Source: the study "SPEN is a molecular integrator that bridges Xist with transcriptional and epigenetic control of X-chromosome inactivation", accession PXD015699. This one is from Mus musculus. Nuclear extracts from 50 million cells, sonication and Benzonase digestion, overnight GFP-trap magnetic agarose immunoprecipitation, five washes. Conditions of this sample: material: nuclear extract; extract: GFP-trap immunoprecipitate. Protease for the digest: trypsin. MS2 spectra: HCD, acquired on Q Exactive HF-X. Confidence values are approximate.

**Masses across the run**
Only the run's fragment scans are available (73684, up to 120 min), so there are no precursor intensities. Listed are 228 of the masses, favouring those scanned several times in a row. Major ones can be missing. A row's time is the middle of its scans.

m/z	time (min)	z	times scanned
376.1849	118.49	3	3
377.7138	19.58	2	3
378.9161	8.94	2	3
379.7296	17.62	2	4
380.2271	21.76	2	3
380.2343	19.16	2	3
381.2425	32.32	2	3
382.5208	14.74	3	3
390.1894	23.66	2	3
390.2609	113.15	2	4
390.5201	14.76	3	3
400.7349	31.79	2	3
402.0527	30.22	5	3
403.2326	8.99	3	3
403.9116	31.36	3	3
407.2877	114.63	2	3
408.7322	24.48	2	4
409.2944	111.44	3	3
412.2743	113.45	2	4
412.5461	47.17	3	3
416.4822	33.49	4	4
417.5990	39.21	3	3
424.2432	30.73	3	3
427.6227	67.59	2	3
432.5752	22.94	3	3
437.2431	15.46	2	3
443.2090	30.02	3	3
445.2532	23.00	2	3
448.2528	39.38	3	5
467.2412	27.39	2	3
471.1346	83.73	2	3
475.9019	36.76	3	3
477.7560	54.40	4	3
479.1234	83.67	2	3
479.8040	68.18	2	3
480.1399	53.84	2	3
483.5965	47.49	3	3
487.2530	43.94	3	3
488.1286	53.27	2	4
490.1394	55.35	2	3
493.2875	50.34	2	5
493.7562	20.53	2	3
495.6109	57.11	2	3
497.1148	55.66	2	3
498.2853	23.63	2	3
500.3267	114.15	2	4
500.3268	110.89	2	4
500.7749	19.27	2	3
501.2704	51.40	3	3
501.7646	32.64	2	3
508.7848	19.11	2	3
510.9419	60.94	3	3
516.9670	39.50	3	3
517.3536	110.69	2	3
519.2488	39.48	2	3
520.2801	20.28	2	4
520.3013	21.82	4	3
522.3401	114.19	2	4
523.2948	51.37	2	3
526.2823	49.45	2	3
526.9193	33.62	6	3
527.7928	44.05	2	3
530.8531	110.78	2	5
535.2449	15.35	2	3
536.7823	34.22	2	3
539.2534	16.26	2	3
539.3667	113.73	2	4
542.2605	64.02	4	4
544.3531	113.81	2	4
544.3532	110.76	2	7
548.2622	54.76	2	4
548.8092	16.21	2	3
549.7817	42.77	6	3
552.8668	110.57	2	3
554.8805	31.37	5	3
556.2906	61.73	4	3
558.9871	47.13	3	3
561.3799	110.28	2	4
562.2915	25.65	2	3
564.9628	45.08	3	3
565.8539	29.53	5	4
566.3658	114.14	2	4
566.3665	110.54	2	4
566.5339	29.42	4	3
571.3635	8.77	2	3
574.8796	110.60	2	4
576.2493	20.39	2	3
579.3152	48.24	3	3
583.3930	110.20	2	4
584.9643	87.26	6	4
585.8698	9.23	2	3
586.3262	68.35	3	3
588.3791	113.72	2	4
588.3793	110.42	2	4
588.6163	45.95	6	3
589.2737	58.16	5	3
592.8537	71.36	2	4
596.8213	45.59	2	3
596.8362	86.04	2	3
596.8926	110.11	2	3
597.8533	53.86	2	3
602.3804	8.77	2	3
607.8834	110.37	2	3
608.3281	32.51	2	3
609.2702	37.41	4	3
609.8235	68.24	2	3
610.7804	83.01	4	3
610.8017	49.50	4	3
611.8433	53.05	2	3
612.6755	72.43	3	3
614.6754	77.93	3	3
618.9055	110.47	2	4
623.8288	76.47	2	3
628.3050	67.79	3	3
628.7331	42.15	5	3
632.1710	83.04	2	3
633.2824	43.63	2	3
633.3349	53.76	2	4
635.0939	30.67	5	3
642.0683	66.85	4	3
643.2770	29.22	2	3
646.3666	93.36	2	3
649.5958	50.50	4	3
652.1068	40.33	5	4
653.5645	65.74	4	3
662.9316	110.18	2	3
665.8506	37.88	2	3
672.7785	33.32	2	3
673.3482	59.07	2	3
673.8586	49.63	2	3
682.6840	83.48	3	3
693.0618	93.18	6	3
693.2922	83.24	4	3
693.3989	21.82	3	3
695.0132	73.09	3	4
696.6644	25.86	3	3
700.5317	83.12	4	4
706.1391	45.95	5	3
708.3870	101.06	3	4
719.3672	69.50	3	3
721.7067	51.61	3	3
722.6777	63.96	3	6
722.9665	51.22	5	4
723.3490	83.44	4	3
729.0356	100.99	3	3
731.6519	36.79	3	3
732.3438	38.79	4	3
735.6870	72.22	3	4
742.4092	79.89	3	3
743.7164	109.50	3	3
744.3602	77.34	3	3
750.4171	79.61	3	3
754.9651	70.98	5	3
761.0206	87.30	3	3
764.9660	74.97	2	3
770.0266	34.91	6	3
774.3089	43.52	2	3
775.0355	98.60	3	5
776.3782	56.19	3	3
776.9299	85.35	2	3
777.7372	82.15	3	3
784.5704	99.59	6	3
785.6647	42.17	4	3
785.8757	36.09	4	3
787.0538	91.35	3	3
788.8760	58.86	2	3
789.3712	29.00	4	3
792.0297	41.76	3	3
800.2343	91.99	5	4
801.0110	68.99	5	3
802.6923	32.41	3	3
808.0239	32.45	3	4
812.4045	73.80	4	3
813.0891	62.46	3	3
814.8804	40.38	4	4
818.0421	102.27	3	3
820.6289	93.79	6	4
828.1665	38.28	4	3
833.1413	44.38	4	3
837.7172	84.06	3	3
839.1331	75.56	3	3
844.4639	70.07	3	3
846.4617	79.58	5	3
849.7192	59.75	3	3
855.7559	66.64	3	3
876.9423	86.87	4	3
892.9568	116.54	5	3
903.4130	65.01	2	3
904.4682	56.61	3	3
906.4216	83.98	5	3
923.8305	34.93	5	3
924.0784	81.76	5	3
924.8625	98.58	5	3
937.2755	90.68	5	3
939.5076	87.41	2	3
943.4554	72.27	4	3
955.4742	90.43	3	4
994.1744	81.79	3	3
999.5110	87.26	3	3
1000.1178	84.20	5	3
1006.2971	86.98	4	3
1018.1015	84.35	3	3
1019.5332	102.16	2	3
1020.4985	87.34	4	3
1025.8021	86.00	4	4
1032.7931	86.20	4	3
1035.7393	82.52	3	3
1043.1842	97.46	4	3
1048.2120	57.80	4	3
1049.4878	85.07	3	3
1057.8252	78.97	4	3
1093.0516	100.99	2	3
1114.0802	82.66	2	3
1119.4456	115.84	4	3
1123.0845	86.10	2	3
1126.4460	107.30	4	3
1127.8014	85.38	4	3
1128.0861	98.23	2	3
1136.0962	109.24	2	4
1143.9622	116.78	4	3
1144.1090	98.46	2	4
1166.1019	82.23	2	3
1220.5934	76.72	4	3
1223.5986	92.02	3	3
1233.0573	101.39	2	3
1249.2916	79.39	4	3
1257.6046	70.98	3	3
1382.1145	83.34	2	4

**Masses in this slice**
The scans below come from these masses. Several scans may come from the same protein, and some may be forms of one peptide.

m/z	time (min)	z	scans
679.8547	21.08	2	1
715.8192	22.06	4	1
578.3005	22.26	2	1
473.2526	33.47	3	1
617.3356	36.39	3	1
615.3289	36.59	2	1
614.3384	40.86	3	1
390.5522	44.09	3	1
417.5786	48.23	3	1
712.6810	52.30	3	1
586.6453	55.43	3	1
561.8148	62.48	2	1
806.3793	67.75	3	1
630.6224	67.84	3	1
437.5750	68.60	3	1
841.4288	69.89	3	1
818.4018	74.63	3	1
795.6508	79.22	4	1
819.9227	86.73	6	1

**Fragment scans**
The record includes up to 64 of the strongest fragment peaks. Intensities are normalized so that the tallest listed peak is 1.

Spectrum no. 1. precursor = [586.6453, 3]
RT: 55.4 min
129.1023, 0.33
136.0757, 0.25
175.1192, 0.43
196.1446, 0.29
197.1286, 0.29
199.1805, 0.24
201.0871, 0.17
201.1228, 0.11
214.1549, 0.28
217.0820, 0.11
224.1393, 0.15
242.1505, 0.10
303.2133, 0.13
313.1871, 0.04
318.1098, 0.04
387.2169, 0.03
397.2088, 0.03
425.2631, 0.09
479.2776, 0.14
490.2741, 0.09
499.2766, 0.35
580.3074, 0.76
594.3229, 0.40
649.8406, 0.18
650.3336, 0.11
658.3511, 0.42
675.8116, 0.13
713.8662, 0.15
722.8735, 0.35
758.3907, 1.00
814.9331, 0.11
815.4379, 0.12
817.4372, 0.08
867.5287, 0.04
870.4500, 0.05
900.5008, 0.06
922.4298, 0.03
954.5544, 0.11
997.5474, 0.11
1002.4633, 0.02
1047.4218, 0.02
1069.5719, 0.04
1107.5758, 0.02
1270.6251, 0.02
Peak identities:
mz,ion
175.12,y1 +R
387.22,y6^2
479.28,y8^2 +AL
594.32,y10^2 +TE
658.35,y11^2 +Q
722.87,y12^2 +E
758.39,y13^2 +A
814.93,y14^2 +L
242.15,b2 +QL
313.19,b3 +A
1069.57,y9-NH3
649.84,y11-NH3^2
713.87,y12-H2O^2
224.14,b2-H2O
214.15,a2
580.31,precursor-H2O^3
201.09,AE internal
815.44,y14^2 isotope
Putative peptide: QLAEQTEALAREIER at M+1
Conf.: 0.99
Protein: E3 ubiquitin-protein ligase TRIM35 (Trim35, Q8C006)

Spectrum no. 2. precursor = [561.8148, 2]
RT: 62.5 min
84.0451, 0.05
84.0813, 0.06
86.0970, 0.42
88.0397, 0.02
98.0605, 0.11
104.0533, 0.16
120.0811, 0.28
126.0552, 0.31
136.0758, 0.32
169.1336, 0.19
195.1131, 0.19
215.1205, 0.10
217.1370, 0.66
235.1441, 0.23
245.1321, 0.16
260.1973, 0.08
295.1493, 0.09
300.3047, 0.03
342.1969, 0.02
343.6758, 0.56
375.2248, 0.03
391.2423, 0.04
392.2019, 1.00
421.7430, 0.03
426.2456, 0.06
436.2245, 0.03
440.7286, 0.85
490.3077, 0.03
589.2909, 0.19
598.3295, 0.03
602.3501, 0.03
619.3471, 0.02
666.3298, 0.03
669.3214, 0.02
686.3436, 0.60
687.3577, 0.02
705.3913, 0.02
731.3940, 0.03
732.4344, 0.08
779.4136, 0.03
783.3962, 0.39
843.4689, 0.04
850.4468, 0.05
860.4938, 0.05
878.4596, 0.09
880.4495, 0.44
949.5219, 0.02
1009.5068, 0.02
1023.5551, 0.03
Peak identities:
mz,ion
260.20,y2 +LK
391.24,y3 +M
490.31,y4 +V
619.35,y5 +E
732.43,y6 +L
860.49,y7 +Q
1023.56,y8 +Y
843.47,y7-NH3
421.74,y7-H2O^2
245.13,b2-H2O
235.14,a2
84.05,imm(E-H2O)
84.08,imm(K-NH3)
86.10,imm(L/I)
104.05,imm(M)
136.08,imm(Y)
Putative peptide: VYQLEVMLK
Conf.: 0.99
Protein: Signal-induced proliferation-associated 1-like protein 3 (Sipa1l3, G3X9J0)
Probably co-isolated: MLPPPPMWR (2+, m/z 562.79): y4 589.29, y5 686.34, y6 783.40, y7 880.45

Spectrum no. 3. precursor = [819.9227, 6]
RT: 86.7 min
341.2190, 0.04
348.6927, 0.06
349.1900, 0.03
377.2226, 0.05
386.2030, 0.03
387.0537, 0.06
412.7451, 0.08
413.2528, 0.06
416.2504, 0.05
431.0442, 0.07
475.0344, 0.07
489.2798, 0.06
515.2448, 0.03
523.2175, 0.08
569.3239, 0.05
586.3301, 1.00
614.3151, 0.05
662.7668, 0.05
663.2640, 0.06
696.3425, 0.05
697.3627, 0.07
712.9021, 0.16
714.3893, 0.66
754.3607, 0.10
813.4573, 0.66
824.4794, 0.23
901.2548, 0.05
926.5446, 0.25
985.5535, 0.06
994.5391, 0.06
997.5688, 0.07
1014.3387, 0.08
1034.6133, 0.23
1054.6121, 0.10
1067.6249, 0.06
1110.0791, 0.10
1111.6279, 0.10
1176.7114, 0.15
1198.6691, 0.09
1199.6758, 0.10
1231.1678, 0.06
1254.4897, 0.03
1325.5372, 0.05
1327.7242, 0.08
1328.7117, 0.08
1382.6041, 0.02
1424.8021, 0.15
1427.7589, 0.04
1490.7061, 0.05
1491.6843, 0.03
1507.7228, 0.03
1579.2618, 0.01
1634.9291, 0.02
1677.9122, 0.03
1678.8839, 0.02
Peak identities: no ion series assigned
Putative peptide: unidentified

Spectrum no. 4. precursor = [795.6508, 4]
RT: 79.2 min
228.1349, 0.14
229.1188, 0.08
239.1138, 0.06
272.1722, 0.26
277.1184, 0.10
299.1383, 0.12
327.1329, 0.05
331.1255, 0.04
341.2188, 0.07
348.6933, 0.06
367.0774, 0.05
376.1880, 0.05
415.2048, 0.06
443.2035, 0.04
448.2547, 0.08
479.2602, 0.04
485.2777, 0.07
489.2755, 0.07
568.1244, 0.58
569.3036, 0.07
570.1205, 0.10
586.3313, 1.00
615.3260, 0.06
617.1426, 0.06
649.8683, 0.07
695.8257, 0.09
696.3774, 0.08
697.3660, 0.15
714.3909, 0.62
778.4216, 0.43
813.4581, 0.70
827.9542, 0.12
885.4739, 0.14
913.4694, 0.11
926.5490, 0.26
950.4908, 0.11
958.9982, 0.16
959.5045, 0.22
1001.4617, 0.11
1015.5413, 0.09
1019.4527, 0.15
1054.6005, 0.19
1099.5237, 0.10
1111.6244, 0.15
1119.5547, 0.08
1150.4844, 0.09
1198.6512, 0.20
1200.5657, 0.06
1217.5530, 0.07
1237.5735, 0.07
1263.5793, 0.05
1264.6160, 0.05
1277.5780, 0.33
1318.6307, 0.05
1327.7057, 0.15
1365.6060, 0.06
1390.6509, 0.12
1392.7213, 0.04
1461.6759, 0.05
Peak identities:
mz,ion
649.87,y12^2
714.39,y13^2 +E
827.95,y15^2 +LN
885.47,y16^2 +D
959.00,y17^2 +F
1015.54,y18^2 +L
443.20,b4
1019.45,b9
1150.48,b10 +M
1263.58,b11 +L
950.49,y17-NH3^2
415.20,a4
959.50,y17^2 isotope
Putative peptide: SFAHFDVQSMLFDLNEAAANRVSVAQRR
Conf.: 0.90
Protein: Signal-induced proliferation-associated 1-like protein 3 (Sipa1l3, G3X9J0)

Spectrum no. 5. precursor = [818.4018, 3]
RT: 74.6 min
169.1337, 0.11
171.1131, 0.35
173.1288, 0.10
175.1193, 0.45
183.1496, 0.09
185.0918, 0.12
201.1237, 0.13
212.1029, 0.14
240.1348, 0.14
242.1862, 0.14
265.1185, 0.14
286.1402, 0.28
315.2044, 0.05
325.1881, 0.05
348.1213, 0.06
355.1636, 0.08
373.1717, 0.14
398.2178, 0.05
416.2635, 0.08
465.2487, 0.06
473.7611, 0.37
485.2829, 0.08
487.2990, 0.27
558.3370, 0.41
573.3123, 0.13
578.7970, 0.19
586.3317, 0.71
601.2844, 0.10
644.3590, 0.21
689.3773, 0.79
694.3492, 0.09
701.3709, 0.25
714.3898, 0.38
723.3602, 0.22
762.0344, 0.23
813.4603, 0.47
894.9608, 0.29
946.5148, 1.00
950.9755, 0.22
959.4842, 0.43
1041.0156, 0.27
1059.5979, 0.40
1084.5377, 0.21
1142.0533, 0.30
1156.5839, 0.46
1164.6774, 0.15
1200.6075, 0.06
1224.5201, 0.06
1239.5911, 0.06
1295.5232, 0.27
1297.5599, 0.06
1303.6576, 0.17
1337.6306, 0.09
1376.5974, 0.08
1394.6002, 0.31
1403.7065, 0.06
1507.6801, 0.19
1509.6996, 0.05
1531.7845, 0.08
Peak identities:
mz,ion
175.12,y1 +R
416.26,y3 +QI
487.30,y4 +A
558.34,y5 +A
689.38,y6 +M
946.51,y8 +KE
473.76,y8^2
1059.60,y9 +I
644.36,y11^2 +EV
1531.78,y13 +ED
894.96,y15^2 +EK
959.48,y16^2 +E
1041.02,y17^2 +Y
1084.54,y18^2 +S
723.36,y18^3
1142.05,y19^2 +D
171.11,b2 +GL
286.14,b3 +D
373.17,b4 +S
1295.52,b11
1394.60,b12 +V
1507.68,b13 +I
465.25,y8-NH3^2
950.98,y16-NH3^2
355.16,b4-H2O
1376.60,b12-H2O
242.19,IK internal
Putative peptide: GLDSYEEKEDEVIKEMAAQIR
Conf.: 0.99
Protein: Centrosomal AT-AC splicing factor (Cenatac, Q4VA36)

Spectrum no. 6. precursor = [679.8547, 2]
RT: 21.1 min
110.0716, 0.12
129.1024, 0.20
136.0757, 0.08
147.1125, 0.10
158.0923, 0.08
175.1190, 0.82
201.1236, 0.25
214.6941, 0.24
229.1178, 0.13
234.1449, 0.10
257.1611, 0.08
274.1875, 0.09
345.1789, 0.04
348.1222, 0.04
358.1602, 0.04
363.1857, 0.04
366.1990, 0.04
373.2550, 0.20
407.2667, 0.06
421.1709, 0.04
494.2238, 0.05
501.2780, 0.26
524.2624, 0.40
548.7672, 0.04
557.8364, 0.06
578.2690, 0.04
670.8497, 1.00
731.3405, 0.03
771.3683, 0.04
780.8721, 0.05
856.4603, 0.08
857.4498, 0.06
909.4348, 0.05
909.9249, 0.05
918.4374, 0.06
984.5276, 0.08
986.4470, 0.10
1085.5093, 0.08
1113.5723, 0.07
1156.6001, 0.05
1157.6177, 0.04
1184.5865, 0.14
Peak identities:
mz,ion
175.12,y1 +R
274.19,y2 +V
373.26,y3 +V
501.28,y8^2
229.12,b2 +EV
358.16,b3 +E
986.45,b8
1085.51,b9 +V
1184.59,b10 +V
158.09,y1-NH3
257.16,y2-NH3
856.46,y7-NH3
984.53,y8-NH3
1113.57,y9-NH3
201.12,a2
1156.60,a10
670.85,precursor-H2O^2
Putative peptide: EVEQSRQEVVR
Conf.: 0.99
Protein: Centrosomal AT-AC splicing factor (Cenatac, Q4VA36)

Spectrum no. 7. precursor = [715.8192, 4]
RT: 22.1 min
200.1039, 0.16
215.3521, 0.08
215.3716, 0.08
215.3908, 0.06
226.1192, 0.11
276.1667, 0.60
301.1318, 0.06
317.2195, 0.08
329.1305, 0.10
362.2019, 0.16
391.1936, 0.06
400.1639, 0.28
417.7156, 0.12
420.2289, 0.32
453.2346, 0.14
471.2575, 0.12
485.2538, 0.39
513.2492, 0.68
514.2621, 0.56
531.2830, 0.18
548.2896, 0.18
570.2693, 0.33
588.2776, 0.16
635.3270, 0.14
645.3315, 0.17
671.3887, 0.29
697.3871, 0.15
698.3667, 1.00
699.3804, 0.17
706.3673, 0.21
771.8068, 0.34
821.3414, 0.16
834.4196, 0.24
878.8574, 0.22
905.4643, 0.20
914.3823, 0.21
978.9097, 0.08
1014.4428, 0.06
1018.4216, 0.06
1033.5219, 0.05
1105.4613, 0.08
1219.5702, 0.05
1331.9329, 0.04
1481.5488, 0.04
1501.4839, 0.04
Peak identities:
mz,ion
276.17,y2 +TR
391.19,y3 +D
1018.42,y8
1105.46,y9 +S
771.81,y14^2
821.34,y15^2 +V
878.86,y16^2 +D
914.38,y17^2 +A
635.33,b6
706.37,b7 +A
834.42,b8 +Q
417.72,b8^2
905.46,b9 +A
453.23,b9^2
1033.52,b10 +Q
1219.57,b12 +AD
Putative peptide: VQAHAQAQAQADVGGEGHSHSCYHDTR
Conf.: 0.90
Protein: E3 ubiquitin-protein ligase TRIM35 (Trim35, Q8C006)

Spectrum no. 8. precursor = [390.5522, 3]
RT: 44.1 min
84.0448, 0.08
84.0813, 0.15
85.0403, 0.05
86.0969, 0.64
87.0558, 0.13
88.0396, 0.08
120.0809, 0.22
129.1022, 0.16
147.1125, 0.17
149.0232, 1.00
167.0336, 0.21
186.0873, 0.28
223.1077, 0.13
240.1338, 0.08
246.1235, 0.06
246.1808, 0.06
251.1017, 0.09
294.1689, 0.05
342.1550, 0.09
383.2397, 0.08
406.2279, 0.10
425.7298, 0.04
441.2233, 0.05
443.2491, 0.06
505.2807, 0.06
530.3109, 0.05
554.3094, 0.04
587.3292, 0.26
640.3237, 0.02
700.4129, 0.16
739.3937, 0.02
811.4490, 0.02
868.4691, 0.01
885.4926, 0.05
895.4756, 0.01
Peak identities:
mz,ion
147.11,y1 +K
246.18,y2 +V
383.24,y3 +H
530.31,y4 +F
587.33,y5 +G
294.17,y5^2
700.41,y6 +L
885.49,y8 +GQ
443.25,y8^2
129.10,y1-H2O
811.45,y7-NH3
406.23,y7-NH3^2
868.47,y8-NH3
87.06,a1
186.09,GQ internal
342.16,GFH internal
441.22,GFHV internal
84.04,imm(Q-NH3)
84.08,imm(K-NH3)
86.10,imm(L/I)
120.08,imm(F)
Putative peptide: NGLGQLGFHVK
Conf.: 0.99
Protein: Signal-induced proliferation-associated 1-like protein 3 (Sipa1l3, G3X9J0)

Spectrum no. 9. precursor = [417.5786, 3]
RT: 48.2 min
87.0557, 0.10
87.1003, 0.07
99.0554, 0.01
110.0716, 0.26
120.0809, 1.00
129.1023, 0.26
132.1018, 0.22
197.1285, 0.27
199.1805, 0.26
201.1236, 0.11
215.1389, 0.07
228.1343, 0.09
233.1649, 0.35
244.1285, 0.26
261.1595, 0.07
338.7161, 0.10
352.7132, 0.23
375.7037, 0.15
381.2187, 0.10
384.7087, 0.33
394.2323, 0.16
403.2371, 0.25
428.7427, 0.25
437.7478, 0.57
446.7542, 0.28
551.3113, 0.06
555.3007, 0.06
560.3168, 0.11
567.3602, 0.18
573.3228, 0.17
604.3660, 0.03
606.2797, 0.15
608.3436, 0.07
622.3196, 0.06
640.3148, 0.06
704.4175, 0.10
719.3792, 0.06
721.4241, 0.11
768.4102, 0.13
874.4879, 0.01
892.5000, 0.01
Peak identities:
mz,ion
132.10,y1 +L
567.36,b5
704.42,b6 +H
352.71,b6^2
403.24,b7^2 +T
892.50,b8 +S
446.75,b8^2
560.32,b10^2 +IN
228.13,y2-H2O
394.23,b7-H2O^2
874.49,b8-H2O
437.75,b8-H2O^2
551.31,b10-H2O^2
87.06,imm(N)
110.07,imm(H)
Putative peptide: SRLPLHTSINL
Conf.: 0.99
Protein: Kinesin-like protein KIF11 (Kif11, Q6P9P6)

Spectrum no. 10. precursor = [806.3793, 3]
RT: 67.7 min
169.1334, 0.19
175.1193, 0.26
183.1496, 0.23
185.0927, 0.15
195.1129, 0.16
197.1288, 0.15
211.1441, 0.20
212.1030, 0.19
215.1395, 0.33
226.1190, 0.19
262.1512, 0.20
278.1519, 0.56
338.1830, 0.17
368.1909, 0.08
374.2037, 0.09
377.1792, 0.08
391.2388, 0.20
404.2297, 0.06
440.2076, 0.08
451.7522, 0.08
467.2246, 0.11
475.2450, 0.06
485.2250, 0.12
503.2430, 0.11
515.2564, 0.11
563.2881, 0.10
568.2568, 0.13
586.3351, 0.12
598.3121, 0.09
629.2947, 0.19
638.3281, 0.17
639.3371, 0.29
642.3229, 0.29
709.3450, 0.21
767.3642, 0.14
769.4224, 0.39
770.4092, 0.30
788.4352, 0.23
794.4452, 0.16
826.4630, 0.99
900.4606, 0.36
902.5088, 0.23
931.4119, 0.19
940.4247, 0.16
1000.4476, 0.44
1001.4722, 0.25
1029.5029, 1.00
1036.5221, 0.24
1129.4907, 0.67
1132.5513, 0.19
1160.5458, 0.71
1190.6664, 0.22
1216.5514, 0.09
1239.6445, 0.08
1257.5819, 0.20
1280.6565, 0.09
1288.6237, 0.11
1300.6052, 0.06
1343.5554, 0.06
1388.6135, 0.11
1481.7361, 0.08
Peak identities:
mz,ion
278.15,y2 +MK
391.24,y3 +L
1000.45,y8
1129.49,y9 +E
1257.58,y10 +K
629.29,y10^2
1388.61,y11 +M
769.42,b6
900.46,b7 +M
1029.50,b8 +E
515.26,b8^2
1160.55,b9 +M
1288.62,b10 +K
709.35,b11^2 +E
940.42,b15^2
374.20,y3-NH3
931.41,b15-H2O^2
215.14,a2
1132.55,a9
Putative peptide: EIERLQMEMKEDDMTFLMK
Conf.: 0.99
Protein: E3 ubiquitin-protein ligase TRIM35 (Trim35, Q8C006)

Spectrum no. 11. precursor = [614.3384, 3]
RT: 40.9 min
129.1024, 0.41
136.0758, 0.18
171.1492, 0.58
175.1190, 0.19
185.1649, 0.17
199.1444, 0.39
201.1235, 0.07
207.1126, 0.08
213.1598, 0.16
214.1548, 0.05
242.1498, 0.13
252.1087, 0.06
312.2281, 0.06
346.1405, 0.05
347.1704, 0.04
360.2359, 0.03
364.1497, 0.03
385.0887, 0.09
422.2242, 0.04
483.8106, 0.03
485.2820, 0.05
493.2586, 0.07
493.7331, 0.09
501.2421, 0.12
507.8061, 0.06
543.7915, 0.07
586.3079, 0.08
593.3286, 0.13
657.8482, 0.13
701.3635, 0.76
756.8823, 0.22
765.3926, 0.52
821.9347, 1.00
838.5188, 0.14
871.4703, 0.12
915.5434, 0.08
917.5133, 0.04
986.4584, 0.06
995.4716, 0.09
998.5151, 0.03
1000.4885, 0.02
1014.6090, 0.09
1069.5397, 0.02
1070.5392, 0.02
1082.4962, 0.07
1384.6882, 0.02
Peak identities:
mz,ion
175.12,y1 +R
543.79,y9^2
593.33,y10^2 +V
657.85,y11^2 +E
701.36,y12^2 +S
765.39,y13^2 +Q
821.93,y14^2 +L
871.47,y15^2 +V
199.14,b2 +VV
312.23,b3 +L
998.52,y8-NH3
1384.69,y12-NH3
756.88,y13-NH3^2
171.15,a2
185.16,VL-CO internal
201.12,SL internal
213.16,VL internal
214.15,LQ-CO internal
242.15,LQ internal
485.28,SLRQ internal
Putative peptide: VVLQSEVASLRQNNQR
Conf.: 0.99
Protein: Signal-induced proliferation-associated 1-like protein 3 (Sipa1l3, G3X9J0)
Probably co-isolated: FSEMLEASSTK (2+, m/z 615.29): b3 364.15, y4 422.22, y5 493.26, y9 995.47

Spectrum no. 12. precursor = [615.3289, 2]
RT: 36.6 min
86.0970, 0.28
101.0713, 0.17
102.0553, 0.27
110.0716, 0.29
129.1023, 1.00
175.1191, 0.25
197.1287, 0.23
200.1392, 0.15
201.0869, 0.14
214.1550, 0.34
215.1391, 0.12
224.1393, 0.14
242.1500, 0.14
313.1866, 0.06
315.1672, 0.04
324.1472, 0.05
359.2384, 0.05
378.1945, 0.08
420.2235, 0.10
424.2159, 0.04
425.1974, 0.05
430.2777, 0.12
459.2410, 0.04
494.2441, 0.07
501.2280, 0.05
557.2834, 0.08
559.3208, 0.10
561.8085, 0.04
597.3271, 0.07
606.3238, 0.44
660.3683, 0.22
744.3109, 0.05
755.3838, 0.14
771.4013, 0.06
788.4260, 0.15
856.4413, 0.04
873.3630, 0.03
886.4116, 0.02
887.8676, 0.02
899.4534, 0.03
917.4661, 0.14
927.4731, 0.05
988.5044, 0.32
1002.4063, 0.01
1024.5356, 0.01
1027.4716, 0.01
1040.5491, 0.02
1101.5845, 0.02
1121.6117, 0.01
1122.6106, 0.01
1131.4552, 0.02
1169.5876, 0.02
Peak identities:
mz,ion
175.12,y1 +R
359.24,y3 +LA
430.28,y4 +A
559.32,y5 +E
660.37,y6 +T
788.43,y7 +Q
917.47,y8 +E
459.24,y8^2
988.50,y9 +A
1101.58,y10 +L
242.15,b2 +QL
313.19,b3 +A
771.40,y7-NH3
899.45,y8-H2O
224.14,b2-H2O
424.22,b4-H2O
101.07,a1
214.16,a2
606.32,precursor-H2O^2
201.09,AE internal
86.10,imm(L/I)
102.06,imm(E)
Putative peptide: QLAEQTEALAR
Conf.: 0.99
Protein: E3 ubiquitin-protein ligase TRIM35 (Trim35, Q8C006)

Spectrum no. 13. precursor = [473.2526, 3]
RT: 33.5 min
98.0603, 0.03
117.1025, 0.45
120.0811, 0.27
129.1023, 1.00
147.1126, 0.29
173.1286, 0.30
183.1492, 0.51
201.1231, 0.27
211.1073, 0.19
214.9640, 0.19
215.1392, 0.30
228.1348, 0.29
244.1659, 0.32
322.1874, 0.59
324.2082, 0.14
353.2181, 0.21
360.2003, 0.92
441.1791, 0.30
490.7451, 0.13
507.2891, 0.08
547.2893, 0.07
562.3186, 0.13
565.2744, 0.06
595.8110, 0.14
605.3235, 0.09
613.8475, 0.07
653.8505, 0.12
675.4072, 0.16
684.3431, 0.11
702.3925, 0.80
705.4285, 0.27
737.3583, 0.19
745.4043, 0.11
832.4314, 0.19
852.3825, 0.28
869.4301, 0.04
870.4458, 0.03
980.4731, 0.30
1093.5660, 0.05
Peak identities:
mz,ion
322.19,y2 +FR
565.27,y4 +QD
737.36,y6 +TA
852.38,y7 +D
980.47,y8 +K
490.75,y8^2
1093.57,y9 +I
547.29,y9^2
595.81,y10^2 +P
228.13,b2 +VQ
211.11,b2-NH3
120.08,imm(F)
Putative peptide: VQPIKDTAQDFR
Conf.: 0.99
Protein: E3 ubiquitin-protein ligase TRIM35 (Trim35, Q8C006)

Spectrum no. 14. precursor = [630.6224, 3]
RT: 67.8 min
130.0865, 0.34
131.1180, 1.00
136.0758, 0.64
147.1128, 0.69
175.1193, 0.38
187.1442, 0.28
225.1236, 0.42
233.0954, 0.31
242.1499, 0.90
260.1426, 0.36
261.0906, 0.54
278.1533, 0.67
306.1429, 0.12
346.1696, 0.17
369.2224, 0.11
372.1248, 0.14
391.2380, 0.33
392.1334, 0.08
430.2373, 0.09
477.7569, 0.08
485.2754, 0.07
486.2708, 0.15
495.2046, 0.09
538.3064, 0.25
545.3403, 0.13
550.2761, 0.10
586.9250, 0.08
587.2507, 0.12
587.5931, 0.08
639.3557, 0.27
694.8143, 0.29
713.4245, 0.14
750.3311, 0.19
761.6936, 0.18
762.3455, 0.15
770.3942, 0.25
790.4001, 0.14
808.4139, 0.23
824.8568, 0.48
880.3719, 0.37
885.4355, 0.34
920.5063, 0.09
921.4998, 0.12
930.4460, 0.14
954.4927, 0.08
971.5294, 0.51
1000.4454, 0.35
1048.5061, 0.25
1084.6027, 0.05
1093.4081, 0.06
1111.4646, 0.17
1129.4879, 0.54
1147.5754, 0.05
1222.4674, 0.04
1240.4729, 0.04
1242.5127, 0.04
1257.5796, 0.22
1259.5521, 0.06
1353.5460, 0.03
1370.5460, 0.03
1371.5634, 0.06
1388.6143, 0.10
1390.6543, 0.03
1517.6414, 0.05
Against scan 10, this peptide measures about 527.27 Da lighter. The peaks in common include scan 10's y2, y3, y8, y9, y10 and y11. Shifted by that mass: that scan's b6 to 242.15 (b2 here).
Peak identities:
mz,ion
147.11,y1 +K
278.15,y2 +M
391.24,y3 +L
538.31,y4 +F
639.36,y5 +T
770.39,y6 +M
1000.45,y8 +DD
1129.49,y9 +E
1257.58,y10 +K
1388.61,y11 +M
694.81,y11^2
824.86,y13^2 +ME
242.15,b2 +LQ
130.09,y1-NH3
260.14,y2-H2O
1111.46,y9-H2O
750.33,y12-H2O^2
880.37,y14-NH3^2
225.12,b2-NH3
233.10,MT internal
261.09,ME internal
392.13,MEM internal
Putative peptide: LQMEMKEDDMTFLMK
Conf.: 0.99
Protein: E3 ubiquitin-protein ligase TRIM35 (Trim35, Q8C006)
Probably co-isolated: HGWNLTVLPNNTGSILR (3+, m/z 631.34): y1 175.12, y5 545.34, b7 808.41, b8 921.50, y9 971.53

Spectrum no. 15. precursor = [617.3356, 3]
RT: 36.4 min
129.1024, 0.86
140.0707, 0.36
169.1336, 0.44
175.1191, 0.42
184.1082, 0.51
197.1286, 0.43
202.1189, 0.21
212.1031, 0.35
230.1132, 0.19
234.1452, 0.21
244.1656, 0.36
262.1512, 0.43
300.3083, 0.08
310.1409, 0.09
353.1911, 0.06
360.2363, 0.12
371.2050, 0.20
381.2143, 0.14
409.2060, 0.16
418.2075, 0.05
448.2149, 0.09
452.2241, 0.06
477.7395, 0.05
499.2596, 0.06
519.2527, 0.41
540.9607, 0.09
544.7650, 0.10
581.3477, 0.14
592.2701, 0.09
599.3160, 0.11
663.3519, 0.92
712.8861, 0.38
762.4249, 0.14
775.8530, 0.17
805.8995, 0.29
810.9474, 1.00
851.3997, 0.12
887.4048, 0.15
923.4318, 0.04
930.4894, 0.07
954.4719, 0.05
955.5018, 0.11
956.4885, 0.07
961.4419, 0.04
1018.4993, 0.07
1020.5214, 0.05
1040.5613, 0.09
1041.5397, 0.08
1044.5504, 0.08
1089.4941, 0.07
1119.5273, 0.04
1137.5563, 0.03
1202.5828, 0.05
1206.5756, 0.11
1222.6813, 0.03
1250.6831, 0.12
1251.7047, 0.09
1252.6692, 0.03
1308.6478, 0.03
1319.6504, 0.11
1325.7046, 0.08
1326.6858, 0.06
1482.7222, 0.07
Peak identities:
mz,ion
234.15,y2 +SK
371.21,y3 +H
581.35,y5 +PL
1325.70,y11
663.35,y11^2
712.89,y12^2 +V
762.42,y13^2 +V
810.95,y14^2 +P
230.11,b2 +QT
129.10,y1-H2O
353.19,y3-H2O
212.10,b2-H2O
310.14,b3-NH3
409.21,b4-NH3
202.12,a2
Putative peptide: QTPVVPFRESQPLHSK
Conf.: 0.90
Protein: Signal-induced proliferation-associated 1-like protein 3 (Sipa1l3, G3X9J0)

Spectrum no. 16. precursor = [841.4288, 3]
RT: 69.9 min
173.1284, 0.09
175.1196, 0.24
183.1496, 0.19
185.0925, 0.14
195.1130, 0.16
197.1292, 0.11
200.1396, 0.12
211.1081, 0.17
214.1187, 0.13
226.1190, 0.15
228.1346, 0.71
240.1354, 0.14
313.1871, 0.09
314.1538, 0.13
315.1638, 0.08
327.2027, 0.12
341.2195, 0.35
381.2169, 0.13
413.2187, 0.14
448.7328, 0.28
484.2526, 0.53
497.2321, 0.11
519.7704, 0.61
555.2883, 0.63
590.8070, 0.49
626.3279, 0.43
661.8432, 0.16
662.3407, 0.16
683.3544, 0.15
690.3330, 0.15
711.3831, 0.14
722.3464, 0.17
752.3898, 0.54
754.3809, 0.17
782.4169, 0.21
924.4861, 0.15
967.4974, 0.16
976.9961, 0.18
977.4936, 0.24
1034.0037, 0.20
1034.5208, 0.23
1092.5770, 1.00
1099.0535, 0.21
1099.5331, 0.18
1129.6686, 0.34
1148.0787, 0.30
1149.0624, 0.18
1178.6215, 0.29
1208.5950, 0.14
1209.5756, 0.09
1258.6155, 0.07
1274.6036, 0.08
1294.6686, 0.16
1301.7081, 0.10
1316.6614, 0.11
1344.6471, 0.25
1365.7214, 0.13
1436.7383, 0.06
Peak identities:
mz,ion
381.22,y3 +FSK
752.39,y7
1178.62,y11
977.00,y18^2
1034.00,y19^2 +N
1148.08,y21^2 +VE
228.13,b2 +VQ
327.20,b3 +V
1099.53,b9
1344.65,b12 +SSA
211.11,b2-NH3
200.14,a2
1316.66,a12
314.15,PCL internal
315.16,SQV internal
977.49,y18^2 isotope
Putative peptide: VQVENPERFSSAPCLLGSQVFSK
Conf.: 0.90
Protein: E3 ubiquitin-protein ligase TRIM35 (Trim35, Q8C006)

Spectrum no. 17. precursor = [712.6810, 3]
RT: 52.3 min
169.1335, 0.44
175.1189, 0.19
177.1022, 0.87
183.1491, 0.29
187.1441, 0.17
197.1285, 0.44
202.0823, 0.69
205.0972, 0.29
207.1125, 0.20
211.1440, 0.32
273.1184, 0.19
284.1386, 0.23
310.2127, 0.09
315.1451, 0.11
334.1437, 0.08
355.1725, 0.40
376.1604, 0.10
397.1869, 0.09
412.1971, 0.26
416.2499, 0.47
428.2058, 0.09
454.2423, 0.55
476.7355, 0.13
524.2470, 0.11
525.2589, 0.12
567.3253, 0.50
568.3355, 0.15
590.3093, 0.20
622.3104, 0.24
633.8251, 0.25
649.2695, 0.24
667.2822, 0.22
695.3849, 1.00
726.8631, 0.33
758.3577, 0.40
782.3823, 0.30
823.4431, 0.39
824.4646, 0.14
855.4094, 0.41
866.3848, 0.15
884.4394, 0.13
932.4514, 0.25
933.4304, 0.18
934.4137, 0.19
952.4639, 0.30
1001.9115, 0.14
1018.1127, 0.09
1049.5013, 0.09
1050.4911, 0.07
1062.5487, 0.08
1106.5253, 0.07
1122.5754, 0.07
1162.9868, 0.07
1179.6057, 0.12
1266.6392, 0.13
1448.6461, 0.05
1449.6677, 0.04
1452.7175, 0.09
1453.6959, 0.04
Peak identities:
mz,ion
416.25,y4
1122.58,y11
1179.61,y12 +G
590.31,y12^2
1266.64,y13 +S
633.83,y13^2
1452.72,y14 +W
726.86,y14^2
932.45,y17^2 +PWQ
202.08,b2 +SN
273.12,b3 +A
782.38,y15-NH3^2
667.28,b6-NH3
355.17,APW internal
412.20,PWQ internal
Putative peptide: SNAPWQWSGPASHNSLPATK
Conf.: 0.90
Protein: Signal-induced proliferation-associated 1-like protein 3 (Sipa1l3, G3X9J0)

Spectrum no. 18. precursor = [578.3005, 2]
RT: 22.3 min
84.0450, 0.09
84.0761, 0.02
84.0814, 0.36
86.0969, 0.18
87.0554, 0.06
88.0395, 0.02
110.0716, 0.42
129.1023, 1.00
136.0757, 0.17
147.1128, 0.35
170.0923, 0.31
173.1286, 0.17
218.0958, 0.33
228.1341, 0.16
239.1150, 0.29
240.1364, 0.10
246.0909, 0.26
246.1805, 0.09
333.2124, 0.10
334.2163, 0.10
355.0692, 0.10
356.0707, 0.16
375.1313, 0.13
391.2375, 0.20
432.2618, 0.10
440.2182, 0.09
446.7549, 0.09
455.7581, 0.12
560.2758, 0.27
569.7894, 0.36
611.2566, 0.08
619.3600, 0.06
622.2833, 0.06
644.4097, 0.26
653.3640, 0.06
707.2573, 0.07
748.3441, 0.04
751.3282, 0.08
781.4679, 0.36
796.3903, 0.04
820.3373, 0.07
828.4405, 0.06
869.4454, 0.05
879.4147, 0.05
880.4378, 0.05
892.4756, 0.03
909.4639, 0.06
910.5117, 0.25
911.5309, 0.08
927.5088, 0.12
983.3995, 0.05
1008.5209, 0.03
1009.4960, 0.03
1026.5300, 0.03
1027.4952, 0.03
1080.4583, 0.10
Peak identities:
mz,ion
147.11,y1 +K
432.26,y3 +RE
644.41,y5 +VL
781.47,y6 +H
391.24,y6^2
910.51,y7 +E
455.76,y7^2
246.09,b2 +NM
375.13,b3 +E
611.26,b5 +HV
880.44,b7 +LR
1009.50,b8 +E
129.10,y1-H2O
446.75,y7-H2O^2
87.06,a1
218.10,a2
569.79,precursor-NH3^2
84.05,imm(E-H2O)
84.08,imm(K-NH3)
86.10,imm(L/I)
110.07,imm(H)
Putative peptide: NMEHVLREK
Conf.: 0.99
Protein: E3 ubiquitin-protein ligase TRIM35 (Trim35, Q8C006)

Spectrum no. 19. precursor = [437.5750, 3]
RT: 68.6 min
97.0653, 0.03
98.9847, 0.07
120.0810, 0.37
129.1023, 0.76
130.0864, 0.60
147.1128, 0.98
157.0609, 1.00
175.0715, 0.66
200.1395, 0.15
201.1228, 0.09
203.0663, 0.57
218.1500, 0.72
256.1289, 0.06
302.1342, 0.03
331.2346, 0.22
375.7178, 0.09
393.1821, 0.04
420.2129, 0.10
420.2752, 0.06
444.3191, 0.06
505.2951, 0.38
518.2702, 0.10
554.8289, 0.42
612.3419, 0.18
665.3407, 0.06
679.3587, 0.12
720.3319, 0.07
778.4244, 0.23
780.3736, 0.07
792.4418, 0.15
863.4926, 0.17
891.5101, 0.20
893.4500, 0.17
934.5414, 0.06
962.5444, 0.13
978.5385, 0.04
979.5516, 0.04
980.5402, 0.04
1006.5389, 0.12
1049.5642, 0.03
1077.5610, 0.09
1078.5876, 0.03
Peak identities:
mz,ion
147.11,y1 +K
218.15,y2 +A
331.23,y3 +L
444.32,y4 +L
505.30,y8^2
554.83,y9^2 +V
612.34,y10^2 +D
203.07,b2 +SD
302.13,b3 +V
720.33,b6 +FRD
129.10,y1-H2O
130.09,y1-NH3
200.14,y2-H2O
201.12,y2-NH3
175.07,a2
518.27,DVFR internal
120.08,imm(F)
Putative peptide: SDVFRDFLLAK
Conf.: 0.99
Protein: Signal-induced proliferation-associated 1-like protein 3 (Sipa1l3, G3X9J0)

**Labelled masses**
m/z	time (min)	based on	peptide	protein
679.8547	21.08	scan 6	EVEQSRQEVVR	Cenatac
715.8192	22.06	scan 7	VQAHAQAQAQADVGGEGHSHSCYHDTR	Trim35
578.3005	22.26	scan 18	NMEHVLREK	Trim35
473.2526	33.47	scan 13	VQPIKDTAQDFR	Trim35
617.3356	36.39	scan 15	QTPVVPFRESQPLHSK	Sipa1l3
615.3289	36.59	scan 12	QLAEQTEALAR	Trim35
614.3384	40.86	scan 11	VVLQSEVASLRQNNQR	Sipa1l3
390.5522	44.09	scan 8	NGLGQLGFHVK	Sipa1l3
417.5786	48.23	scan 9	SRLPLHTSINL	Kif11
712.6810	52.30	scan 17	SNAPWQWSGPASHNSLPATK	Sipa1l3
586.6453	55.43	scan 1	QLAEQTEALAREIER at M+1	Trim35
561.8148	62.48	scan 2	VYQLEVMLK	Sipa1l3
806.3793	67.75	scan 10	EIERLQMEMKEDDMTFLMK	Trim35
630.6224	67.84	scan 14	LQMEMKEDDMTFLMK	Trim35
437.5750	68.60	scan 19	SDVFRDFLLAK	Sipa1l3
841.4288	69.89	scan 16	VQVENPERFSSAPCLLGSQVFSK	Trim35
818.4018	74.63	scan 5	GLDSYEEKEDEVIKEMAAQIR	Cenatac
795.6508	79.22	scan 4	SFAHFDVQSMLFDLNEAAANRVSVAQRR	Sipa1l3
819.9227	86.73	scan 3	unknown	-

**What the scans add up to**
- Scans 1, 7, 10, 12, 13, 14, 16 and 18: 8 peptides of E3 ubiquitin-protein ligase TRIM35 (Trim35, Q8C006). These scans cover residues 134-145, 150-158, 226-255, 331-353 and 375-401 of its 501 residues.
- Scans 2, 4, 8, 11, 15, 17 and 19: 7 peptides of Signal-induced proliferation-associated 1-like protein 3 (Sipa1l3, G3X9J0). These scans cover residues 332-359, 783-793, 966-976, 1072-1091, 1110-1125, 1713-1721 and 1735-1750 of its 1776 residues.
- Scans 5 and 6: 2 peptides of Centrosomal AT-AC splicing factor (Cenatac, Q4VA36). These scans cover residues 136-167 of its 332 residues.